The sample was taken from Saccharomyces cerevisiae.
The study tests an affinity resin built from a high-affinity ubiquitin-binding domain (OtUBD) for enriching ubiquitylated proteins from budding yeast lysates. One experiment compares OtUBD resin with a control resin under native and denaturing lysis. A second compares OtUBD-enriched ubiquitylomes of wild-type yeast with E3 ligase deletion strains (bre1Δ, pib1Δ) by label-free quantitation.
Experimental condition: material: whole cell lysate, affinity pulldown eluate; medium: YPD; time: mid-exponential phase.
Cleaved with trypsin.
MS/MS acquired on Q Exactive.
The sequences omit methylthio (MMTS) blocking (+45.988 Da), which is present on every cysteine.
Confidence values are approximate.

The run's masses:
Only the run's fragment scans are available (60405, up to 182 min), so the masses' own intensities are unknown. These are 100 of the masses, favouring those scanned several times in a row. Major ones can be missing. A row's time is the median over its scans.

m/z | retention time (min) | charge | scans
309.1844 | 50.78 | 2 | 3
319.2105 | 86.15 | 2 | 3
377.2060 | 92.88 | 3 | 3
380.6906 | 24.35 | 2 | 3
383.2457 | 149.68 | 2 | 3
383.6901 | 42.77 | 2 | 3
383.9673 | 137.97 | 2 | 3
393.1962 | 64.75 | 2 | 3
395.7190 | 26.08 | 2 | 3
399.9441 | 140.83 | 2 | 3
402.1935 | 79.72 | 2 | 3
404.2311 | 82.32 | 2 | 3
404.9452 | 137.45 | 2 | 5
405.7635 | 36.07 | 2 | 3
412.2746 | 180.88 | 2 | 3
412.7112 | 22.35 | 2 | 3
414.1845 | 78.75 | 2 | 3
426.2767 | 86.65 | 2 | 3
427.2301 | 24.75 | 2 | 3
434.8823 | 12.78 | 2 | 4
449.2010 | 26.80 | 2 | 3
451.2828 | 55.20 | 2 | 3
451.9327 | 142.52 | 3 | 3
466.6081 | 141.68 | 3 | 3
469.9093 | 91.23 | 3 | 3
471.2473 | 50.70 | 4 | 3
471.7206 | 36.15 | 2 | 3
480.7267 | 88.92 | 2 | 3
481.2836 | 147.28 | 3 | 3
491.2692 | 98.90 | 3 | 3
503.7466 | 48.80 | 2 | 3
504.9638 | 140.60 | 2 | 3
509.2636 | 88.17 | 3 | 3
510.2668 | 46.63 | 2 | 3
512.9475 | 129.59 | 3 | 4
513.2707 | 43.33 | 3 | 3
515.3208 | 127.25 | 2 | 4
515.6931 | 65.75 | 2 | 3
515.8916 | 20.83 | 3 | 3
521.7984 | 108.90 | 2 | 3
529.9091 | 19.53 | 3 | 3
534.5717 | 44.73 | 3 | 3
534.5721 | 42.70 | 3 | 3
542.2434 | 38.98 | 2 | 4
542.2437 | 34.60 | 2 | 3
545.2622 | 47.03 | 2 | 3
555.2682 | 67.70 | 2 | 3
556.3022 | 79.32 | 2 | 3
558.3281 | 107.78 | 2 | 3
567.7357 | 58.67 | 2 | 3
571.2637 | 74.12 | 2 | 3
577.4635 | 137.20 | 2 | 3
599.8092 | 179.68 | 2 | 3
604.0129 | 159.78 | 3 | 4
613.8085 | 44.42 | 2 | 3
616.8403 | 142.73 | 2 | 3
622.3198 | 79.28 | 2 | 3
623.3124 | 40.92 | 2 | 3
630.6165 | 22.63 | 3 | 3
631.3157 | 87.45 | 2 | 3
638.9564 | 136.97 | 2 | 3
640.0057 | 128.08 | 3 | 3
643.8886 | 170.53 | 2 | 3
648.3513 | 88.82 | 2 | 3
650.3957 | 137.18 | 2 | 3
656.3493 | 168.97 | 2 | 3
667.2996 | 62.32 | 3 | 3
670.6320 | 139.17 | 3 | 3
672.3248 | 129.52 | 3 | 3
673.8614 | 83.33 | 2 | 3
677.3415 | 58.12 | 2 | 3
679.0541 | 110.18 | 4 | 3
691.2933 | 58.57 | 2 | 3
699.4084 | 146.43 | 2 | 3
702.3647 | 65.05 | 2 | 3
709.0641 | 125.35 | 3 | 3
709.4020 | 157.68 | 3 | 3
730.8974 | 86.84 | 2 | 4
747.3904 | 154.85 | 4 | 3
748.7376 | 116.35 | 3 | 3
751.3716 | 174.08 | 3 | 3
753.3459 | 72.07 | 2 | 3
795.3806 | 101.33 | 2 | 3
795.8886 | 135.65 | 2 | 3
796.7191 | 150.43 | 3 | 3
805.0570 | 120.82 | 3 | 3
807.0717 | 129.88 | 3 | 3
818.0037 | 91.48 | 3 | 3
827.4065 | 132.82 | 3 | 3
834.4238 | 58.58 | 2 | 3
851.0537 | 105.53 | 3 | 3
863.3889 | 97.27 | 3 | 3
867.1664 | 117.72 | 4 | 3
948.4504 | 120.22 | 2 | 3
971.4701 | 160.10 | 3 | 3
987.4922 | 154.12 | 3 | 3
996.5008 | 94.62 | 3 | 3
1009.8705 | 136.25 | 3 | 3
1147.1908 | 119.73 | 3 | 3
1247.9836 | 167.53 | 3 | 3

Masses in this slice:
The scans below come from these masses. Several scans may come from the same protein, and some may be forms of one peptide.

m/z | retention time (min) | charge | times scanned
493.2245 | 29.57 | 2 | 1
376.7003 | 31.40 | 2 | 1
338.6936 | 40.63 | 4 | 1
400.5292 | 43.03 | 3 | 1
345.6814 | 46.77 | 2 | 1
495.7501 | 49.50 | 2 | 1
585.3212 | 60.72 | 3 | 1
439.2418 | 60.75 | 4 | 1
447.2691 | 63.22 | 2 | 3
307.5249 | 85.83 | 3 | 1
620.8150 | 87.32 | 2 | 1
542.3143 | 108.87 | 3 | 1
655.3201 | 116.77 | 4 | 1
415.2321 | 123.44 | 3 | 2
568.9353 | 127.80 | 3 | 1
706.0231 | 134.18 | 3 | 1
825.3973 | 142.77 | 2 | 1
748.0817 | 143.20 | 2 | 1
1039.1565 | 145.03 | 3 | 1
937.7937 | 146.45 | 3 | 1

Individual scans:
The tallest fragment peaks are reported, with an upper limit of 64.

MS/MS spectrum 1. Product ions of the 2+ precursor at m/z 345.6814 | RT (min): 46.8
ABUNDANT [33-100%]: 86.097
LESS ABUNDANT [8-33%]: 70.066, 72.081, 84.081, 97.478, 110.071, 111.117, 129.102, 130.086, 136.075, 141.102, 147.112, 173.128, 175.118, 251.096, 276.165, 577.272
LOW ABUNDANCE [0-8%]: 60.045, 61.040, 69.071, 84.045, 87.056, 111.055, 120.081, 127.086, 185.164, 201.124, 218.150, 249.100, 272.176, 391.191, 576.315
What each peak is: none made
Proposed sequence: unassigned

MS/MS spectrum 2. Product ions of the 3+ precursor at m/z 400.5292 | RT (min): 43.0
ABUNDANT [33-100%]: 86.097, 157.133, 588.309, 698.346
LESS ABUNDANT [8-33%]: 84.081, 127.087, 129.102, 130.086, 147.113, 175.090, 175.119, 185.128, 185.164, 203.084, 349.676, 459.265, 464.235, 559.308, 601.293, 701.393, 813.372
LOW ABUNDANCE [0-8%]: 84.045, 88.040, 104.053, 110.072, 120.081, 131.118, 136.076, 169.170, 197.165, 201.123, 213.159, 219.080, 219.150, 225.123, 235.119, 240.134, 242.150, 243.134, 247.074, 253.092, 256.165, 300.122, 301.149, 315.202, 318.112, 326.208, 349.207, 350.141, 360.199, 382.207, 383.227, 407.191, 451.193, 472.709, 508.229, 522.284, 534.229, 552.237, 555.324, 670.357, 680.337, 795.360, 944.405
What each peak is:
147.113,y1+ +K
349.207,y3+ +TT
464.235,y4+ +D
601.293,y5+ +H
301.149,y5++
698.346,y6+ +P
349.676,y6++
813.372,y7+ +D
407.191,y7++
944.405,y8+ +M
472.709,y8++
508.229,y9++ +A
185.128,b2+ +AI
256.165,b3+ +A
129.102,y1-H2O+
130.086,y1-NH3+
680.337,y6-H2O+
795.360,y7-H2O+
157.133,a2+
175.090,int AM-CO
203.084,int AM
219.080,int MD-CO
235.119,int PH
247.074,int MD
253.092,int HD
318.112,int AMD
451.193,int PHDT
552.237,int PHDTT
84.081,imm(K-NH3)
86.097,imm(L/I)
88.040,imm(D)
104.053,imm(M)
110.072,imm(H)
Proposed sequence: AIAMDPHDTTK
Confidence: secure, 99%
Also possible: none

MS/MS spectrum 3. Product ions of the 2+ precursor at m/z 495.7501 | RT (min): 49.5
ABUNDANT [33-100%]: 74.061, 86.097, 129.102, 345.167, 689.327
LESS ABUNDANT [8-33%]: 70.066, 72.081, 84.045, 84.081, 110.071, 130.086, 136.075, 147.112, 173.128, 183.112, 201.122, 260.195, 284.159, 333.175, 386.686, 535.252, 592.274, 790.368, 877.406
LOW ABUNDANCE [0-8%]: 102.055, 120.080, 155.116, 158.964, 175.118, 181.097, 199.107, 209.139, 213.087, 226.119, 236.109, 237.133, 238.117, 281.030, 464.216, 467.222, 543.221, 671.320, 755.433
What each peak is:
147.112,y1+ +K
333.175,y3+ +GE
464.216,y4+ +M
535.252,y5+ +A
592.274,y6+ +G
689.327,y7+ +P
345.167,y7++
790.368,y8+ +T
877.406,y9+ +S
201.122,b2+ +LS
129.102,y1-H2O+
130.086,y1-NH3+
671.320,y7-H2O+
386.686,y8-H2O++
183.112,b2-H2O+
284.159,b3-H2O+
173.128,a2+
181.097,int TP-H2O
199.107,int TP
226.119,int PGA
543.221,int PGAMGE
70.066,imm(P)
74.061,imm(T)
84.045,imm(E-H2O)
84.081,imm(K-NH3)
86.097,imm(L/I)
102.055,imm(E)
Proposed sequence: LSTPGAMGEK
Confidence: secure, 99%
Also possible: none

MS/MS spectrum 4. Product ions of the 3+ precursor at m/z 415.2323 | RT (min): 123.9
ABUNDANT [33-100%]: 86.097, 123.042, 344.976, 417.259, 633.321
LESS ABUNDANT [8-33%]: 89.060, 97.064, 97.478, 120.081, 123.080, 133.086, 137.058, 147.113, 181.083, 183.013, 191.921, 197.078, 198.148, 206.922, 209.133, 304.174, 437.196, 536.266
What each peak is:
437.196,y3+ +CLR
536.266,y4+ +V
633.321,y5+ +P
304.174,b2+ +FR
417.259,b3+ +I
209.133,b3++
86.097,imm(L/I)
120.081,imm(F)
Proposed sequence: FRIPPPVCLR
Confidence: secure, 99%
Also possible: none

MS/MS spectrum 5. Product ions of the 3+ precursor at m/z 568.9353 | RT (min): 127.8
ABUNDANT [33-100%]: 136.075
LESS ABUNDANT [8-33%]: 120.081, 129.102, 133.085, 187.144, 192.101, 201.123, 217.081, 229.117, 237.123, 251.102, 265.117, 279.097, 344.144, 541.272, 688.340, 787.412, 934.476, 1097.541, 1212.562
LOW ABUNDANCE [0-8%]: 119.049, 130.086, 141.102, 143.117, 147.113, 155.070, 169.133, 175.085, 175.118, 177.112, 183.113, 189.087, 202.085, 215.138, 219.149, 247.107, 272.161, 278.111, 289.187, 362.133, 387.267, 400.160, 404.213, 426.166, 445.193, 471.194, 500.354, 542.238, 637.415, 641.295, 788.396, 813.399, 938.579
What each peak is:
147.113,y1+ +K
289.187,y3+ +AA
404.213,y4+ +D
541.272,y5+ +H
688.340,y6+ +F
787.412,y7+ +V
934.476,y8+ +F
1097.541,y9+ +Y
1212.562,y10+ +D
265.117,b2+ +YT
129.102,y1-H2O+
130.086,y1-NH3+
201.123,y2-NH3+
272.161,y3-NH3+
247.107,b2-H2O+
362.133,b3-H2O+
237.123,a2+
189.087,int TD-CO
217.081,int TD
229.117,int DI
251.102,int DY-CO
279.097,int DY
344.144,int DID
400.160,int FHD
426.166,int DYF
445.193,int TDID
471.194,int FHDA
120.081,imm(F)
136.075,imm(Y)
Proposed sequence: YTDIDYFVFHDAAK
Confidence: secure, 99%
Also possible: none

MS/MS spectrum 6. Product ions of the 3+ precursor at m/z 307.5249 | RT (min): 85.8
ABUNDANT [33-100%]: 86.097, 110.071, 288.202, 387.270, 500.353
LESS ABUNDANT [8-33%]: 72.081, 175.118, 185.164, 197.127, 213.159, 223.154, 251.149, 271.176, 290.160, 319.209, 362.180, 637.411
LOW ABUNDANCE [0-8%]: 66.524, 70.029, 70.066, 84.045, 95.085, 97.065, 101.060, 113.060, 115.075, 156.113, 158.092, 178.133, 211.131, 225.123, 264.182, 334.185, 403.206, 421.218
What each peak is: none made
Proposed sequence: unidentified

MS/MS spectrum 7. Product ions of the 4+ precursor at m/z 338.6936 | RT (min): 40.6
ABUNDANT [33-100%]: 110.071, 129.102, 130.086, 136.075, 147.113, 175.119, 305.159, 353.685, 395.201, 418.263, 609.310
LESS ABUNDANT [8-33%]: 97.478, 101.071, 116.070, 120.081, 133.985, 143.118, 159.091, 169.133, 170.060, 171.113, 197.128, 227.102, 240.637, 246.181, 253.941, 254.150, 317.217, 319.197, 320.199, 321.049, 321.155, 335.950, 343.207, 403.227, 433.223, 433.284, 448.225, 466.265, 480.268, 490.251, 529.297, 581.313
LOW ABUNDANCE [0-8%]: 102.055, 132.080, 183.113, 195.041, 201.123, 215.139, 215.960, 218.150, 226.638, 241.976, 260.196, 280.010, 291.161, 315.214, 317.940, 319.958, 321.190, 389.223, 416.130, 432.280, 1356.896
What each peak is:
147.113,y1+ +K
260.196,y2+ +L
317.217,y3+ +G
418.263,y4+ +T
343.207,b3+ +RSV
480.268,b4+ +H
240.637,b4++
609.310,b5+ +E
305.159,b5++
353.685,b6++ +P
129.102,y1-H2O+
130.086,y1-NH3+
201.123,y4-NH3++
529.297,y5-NH3+
315.214,a3+
581.313,a5+
143.118,int GL-CO
169.133,int PV-CO
171.113,int GL
197.128,int PV
227.102,int EP
101.071,imm(Q)
102.055,imm(E)
110.071,imm(H)
Proposed sequence: RSVHEPVQTGLK as its M+1 isotope
Confidence: secure, 99%
Also possible: none

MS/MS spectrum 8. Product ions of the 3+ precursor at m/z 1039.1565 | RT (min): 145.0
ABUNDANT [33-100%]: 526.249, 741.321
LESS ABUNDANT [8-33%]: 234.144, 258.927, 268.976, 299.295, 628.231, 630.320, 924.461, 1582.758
What each peak is:
234.144,y2+ +SK
526.249,y4+ +YE
924.461,y8+
1582.758,y14+
628.231,b5+
741.321,b6+ +I
630.320,int PGTFNI
Proposed sequence: DHPDYIPGTFNIYSSQNLEN[Deamidated]GIIYESK
Confidence: uncertain, 60%
Also possible: other [uncertain, 40%]

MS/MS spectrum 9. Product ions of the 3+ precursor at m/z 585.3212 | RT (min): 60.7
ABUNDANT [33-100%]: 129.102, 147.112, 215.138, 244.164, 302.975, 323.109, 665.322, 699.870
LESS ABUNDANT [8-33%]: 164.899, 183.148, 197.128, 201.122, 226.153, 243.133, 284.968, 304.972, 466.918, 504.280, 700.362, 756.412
What each peak is:
147.112,y1+ +K
244.164,y2+ +P
504.280,y4+ +PY
699.870,y12++
466.918,y12+++
756.412,y13++ +I
243.133,b2+ +EL
129.102,y1-H2O+
226.153,y2-H2O+
215.138,a2+
Proposed sequence: ELIDGSKEHLKPYPK
Confidence: probable, 90%
Also possible: none

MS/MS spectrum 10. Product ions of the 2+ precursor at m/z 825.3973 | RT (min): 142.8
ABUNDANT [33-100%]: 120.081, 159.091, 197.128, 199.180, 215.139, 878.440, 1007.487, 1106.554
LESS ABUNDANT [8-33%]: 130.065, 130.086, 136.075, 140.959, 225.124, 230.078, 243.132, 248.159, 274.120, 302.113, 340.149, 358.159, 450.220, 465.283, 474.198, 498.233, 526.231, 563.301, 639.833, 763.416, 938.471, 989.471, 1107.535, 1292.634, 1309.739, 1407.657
What each peak is:
248.159,y2+ +TK
450.220,y4+ +SD
563.301,y5+ +L
763.416,y7+ +SL
878.440,y8+ +D
1007.487,y9+ +E
1106.554,y10+ +V
1292.634,y11+ +W
1407.657,y12+ +D
243.132,b2+ +EI
358.159,b3+ +D
130.086,y1-NH3+
989.471,y9-H2O+
225.124,b2-H2O+
340.149,b3-H2O+
526.231,b4-H2O+
215.139,a2+
274.120,int DW-CO
302.113,int DW
159.091,imm(W)
Proposed sequence: EIDWVEDSLLSDTK
Confidence: secure, 99%
Also possible: none

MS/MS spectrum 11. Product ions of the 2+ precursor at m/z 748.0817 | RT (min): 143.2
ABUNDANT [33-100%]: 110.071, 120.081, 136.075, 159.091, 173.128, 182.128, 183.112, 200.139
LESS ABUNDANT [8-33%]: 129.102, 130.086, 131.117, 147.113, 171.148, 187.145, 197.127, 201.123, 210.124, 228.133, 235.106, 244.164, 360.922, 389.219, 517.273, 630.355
What each peak is: none made
Proposed sequence: no confident match

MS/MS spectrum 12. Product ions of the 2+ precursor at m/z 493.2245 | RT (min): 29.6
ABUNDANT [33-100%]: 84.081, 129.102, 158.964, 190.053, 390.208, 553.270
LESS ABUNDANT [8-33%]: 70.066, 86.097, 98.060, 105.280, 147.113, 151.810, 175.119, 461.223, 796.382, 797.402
What each peak is:
175.119,y1+ +R
390.208,y3+ +TN
553.270,y4+ +Y
190.053,b1+ +[Acetyl]-M[Oxidation]
461.223,p-CH4SO++
84.081,imm(K-NH3)
Proposed sequence: [Acetyl]-M[Oxidation]DKYTNR
Confidence: secure, 99%
Also possible: none

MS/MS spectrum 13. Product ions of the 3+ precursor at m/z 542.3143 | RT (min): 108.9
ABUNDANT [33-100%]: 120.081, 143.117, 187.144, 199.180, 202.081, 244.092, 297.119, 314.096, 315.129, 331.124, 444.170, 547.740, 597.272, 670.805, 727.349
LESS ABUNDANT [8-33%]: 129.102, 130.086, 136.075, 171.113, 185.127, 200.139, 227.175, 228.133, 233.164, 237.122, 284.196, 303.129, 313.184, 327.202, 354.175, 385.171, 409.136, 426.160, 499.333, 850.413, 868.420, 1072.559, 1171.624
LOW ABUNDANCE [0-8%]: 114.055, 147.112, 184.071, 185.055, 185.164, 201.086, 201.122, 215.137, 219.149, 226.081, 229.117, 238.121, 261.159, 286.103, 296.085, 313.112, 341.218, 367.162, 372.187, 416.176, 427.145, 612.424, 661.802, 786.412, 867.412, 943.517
What each peak is:
147.112,y1+ +K
499.333,y4+ +PVR
943.517,y8+
1072.559,y9+ +E
1171.624,y10+ +V
227.175,b2+ +LI
341.218,b3+ +N
129.102,y1-H2O+
130.086,y1-NH3+
199.180,a2+
Proposed sequence: LINLVEDESLPVRK
Confidence: probable, 90%
Also possible: none

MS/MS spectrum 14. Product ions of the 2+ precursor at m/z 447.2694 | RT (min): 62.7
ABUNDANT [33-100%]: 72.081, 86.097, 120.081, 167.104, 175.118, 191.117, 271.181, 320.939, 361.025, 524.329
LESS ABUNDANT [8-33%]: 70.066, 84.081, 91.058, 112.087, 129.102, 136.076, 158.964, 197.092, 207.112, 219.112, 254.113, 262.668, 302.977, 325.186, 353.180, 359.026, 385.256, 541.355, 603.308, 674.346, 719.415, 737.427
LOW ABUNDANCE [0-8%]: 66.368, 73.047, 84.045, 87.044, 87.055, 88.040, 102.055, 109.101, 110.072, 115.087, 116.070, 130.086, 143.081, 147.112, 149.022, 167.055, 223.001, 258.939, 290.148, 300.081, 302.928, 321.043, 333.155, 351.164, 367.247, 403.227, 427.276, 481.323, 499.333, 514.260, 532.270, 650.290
What each peak is: none made
Proposed sequence: none found
A peptide near this m/z would explain some peaks: AFAAEIDR (2+, m/z 446.73): y1+ 175.118, b2+ 219.112, b3+ 290.148, y3+ 403.227, y4+ 532.270, y5+ 603.308, y6+ 674.346

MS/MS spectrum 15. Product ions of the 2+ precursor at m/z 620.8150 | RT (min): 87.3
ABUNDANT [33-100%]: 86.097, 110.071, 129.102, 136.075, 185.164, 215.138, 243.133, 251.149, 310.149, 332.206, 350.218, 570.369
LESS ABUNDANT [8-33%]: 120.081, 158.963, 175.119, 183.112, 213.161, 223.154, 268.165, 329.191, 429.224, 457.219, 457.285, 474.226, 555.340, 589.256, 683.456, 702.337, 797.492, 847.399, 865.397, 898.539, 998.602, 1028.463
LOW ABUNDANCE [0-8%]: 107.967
What each peak is:
175.119,y1+ +R
474.226,y4+ +SPD
589.256,y5+ +D
702.337,y6+ +L
865.397,y7+ +Y
1028.463,y8+ +Y
213.161,b2+ +IV
847.399,y7-H2O+
185.164,a2+
86.097,imm(L/I)
136.075,imm(Y)
Proposed sequence: IVYYLDSPDR
Confidence: secure, 99%
Also possible: none
Apparently also in the isolation window: EIVTNILKPGR (2+, m/z 620.37): b2+ 243.133, y3+ 329.191, y4+ 457.285, y5+ 570.369, y6+ 683.456, y7+ 797.492, y8+ 898.539

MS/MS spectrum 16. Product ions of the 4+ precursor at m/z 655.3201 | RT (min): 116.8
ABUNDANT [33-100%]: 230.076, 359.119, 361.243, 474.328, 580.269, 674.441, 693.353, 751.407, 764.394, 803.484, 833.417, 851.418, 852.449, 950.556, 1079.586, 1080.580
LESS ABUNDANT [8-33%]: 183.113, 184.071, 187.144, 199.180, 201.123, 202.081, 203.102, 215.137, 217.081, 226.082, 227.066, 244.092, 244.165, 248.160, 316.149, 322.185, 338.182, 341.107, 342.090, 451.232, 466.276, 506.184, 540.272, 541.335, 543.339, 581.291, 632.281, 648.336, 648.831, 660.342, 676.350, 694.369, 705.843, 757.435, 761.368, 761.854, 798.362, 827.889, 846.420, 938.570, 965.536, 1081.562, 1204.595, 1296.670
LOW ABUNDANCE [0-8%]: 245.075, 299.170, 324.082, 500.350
What each peak is:
338.182,y2+ +YR
466.276,y3+ +K
751.407,y6+ +GLD
852.449,y7+ +T
965.536,y8+ +L
1080.580,y9+ +D
648.336,y11++ +NT
705.843,y12++ +D
827.889,y14++ +DQ[Deamidated]
322.185,b3+ +ALH
451.232,b4+ +E
580.269,b5+ +E
693.353,b6+ +L
764.394,b7+ +A
851.418,b8+ +S
540.272,b10++ +LD
761.368,y13-H2O++
761.854,y13-NH3++
833.417,b8-H2O+
316.149,int SLD
359.119,int Q[Deamidated]DN
Proposed sequence: ALHEELASLDQ[Deamidated]DNTDLTGLDKYR
Confidence: outside chance, 25%
Also possible: ALHEELASLDQDN[Deamidated]TDLTGLDKYR [outside chance, 10%]; other [favoured, 65%]

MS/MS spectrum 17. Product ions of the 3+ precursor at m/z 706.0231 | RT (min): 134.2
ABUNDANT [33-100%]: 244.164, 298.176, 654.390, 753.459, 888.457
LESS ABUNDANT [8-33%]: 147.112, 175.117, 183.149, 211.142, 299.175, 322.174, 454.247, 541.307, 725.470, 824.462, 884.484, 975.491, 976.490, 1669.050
What each peak is:
147.112,y1+ +K
244.164,y2+ +P
541.307,b5+
654.390,b6+ +I
753.459,b7+ +V
183.149,int IP-CO
211.142,int IP
Proposed sequence: RLDGVIVMSGDM[Oxidation]EPWGIPK
Confidence: favoured, 80%
Also possible: RLDGVIVM[Oxidation]SGDMEPWGIPK [outside chance, 5%]

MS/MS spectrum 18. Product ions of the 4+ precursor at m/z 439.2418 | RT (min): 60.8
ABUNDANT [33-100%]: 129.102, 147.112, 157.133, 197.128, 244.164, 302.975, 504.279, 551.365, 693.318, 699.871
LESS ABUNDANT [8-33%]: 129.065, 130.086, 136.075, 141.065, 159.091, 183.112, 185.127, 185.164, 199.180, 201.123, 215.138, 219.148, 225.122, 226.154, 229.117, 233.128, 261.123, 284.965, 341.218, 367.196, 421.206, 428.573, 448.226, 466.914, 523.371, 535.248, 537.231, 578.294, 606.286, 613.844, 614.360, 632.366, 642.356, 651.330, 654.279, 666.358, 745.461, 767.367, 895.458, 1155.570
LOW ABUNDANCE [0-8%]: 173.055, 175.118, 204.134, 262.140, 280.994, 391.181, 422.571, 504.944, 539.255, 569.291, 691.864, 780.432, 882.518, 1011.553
Same neutral mass as scan 9, in a different charge state and at about the same time. Shared peaks include scan 9's y1+, y2+, y4+, y12++ and y12+++.
What each peak is:
147.112,y1+ +K
244.164,y2+ +P
504.279,y4+ +PY
632.366,y5+ +K
745.461,y6+ +L
882.518,y7+ +H
1011.553,y8+ +E
613.844,y10++ +SK
642.356,y11++ +G
428.573,y11+++
699.871,y12++ +D
466.914,y12+++
129.102,y1-H2O+
130.086,y1-NH3+
226.154,y2-H2O+
225.122,b2-H2O+
215.138,a2+
136.075,imm(Y)
Proposed sequence: ELIDGSKEHLKPYPK
Confidence: secure, 99%
Also possible: none

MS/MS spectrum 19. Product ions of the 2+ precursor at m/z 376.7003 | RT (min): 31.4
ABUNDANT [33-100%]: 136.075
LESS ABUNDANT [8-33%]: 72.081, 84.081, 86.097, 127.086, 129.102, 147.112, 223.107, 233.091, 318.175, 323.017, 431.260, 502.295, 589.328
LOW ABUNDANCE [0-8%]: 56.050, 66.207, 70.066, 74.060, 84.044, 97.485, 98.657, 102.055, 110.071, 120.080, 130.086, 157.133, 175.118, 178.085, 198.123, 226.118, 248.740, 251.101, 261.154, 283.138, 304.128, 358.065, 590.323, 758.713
What each peak is:
147.112,y1+ +K
261.154,y2+ +N
318.175,y3+ +G
431.260,y4+ +I
502.295,y5+ +A
589.328,y6+ +S
251.101,b2+ +YS
129.102,y1-H2O+
130.086,y1-NH3+
233.091,b2-H2O+
304.128,b3-H2O+
223.107,a2+
84.081,imm(K-NH3)
86.097,imm(L/I)
136.075,imm(Y)
Proposed sequence: YSAIGNK
Confidence: secure, 99%
Also possible: none

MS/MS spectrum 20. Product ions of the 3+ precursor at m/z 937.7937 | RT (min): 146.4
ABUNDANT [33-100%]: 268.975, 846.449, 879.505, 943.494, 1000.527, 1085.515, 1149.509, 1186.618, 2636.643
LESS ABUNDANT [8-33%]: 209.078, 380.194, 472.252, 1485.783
What each peak is:
846.449,y8+
943.494,y9+ +P
472.252,y9++
1000.527,y10+ +G
1149.509,y11+ +C
380.194,b3+ +EHL
879.505,y9-CH4SO+
1085.515,y11-CH4SO+
Proposed sequence: EHLPAATM[Oxidation]DNVQILICGPPAM[Oxidation]VASVR
Confidence: uncertain, 60%
Also possible: other [uncertain, 40%]

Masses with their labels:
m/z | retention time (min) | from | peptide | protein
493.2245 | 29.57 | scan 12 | [Acetyl]-M[Oxidation]DKYTNR | HOL1
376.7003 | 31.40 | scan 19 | YSAIGNK | PDS5
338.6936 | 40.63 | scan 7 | RSVHEPVQTGLK as its M+1 isotope | ATP1
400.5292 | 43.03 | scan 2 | AIAMDPHDTTK | CBR1
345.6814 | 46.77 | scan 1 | unknown | -
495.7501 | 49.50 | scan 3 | LSTPGAMGEK | HOL1
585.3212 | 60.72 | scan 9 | ELIDGSKEHLKPYPK | HOL1
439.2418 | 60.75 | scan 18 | ELIDGSKEHLKPYPK | HOL1
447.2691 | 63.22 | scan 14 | unknown | -
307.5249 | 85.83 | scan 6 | unknown | -
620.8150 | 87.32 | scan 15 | IVYYLDSPDR | CBR1
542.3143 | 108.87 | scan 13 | LINLVEDESLPVRK | PDS5
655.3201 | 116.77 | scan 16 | ALHEELASLDQ[Deamidated]DNTDLTGLDKYR (only a guess) | PDS5, if the peptide is right
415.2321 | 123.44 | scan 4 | FRIPPPVCLR | SUI3
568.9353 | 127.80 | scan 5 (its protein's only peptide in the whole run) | YTDIDYFVFHDAAK | GPI14 (rests on one peptide)
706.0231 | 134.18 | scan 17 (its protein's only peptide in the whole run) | RLDGVIVMSGDM[Oxidation]EPWGIPK (site uncertain) | PBR1 (rests on one peptide)
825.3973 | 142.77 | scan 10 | EIDWVEDSLLSDTK | PDS5
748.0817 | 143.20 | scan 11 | unknown | -
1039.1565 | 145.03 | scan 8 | DHPDYIPGTFNIYSSQNLEN[Deamidated]GIIYESK (uncertain) | HOL1, if the peptide is right
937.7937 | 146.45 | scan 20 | EHLPAATM[Oxidation]DNVQILICGPPAM[Oxidation]VASVR (uncertain) | CBR1, if the peptide is right

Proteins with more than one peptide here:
- Scans 2 and 15: 2 peptides of NADH-cytochrome b5 reductase 1 (CBR1, P38626). These scans cover residues 167-177 and 209-218 of its 284 residues. Scan 20 may belong here too.
- Scans 3, 9, 12 and 18: 3 peptides of Protein HOL1 (HOL1, P53389). These scans cover residues 1-7, 286-295 and 320-334 of its 586 residues. Scan 8 may belong here too.
- Scans 10, 13 and 19: 3 peptides of Sister chromatid cohesion protein PDS5 (PDS5, Q04264). These scans cover residues 832-852 and 945-958 of its 1277 residues. Scan 16 may belong here too.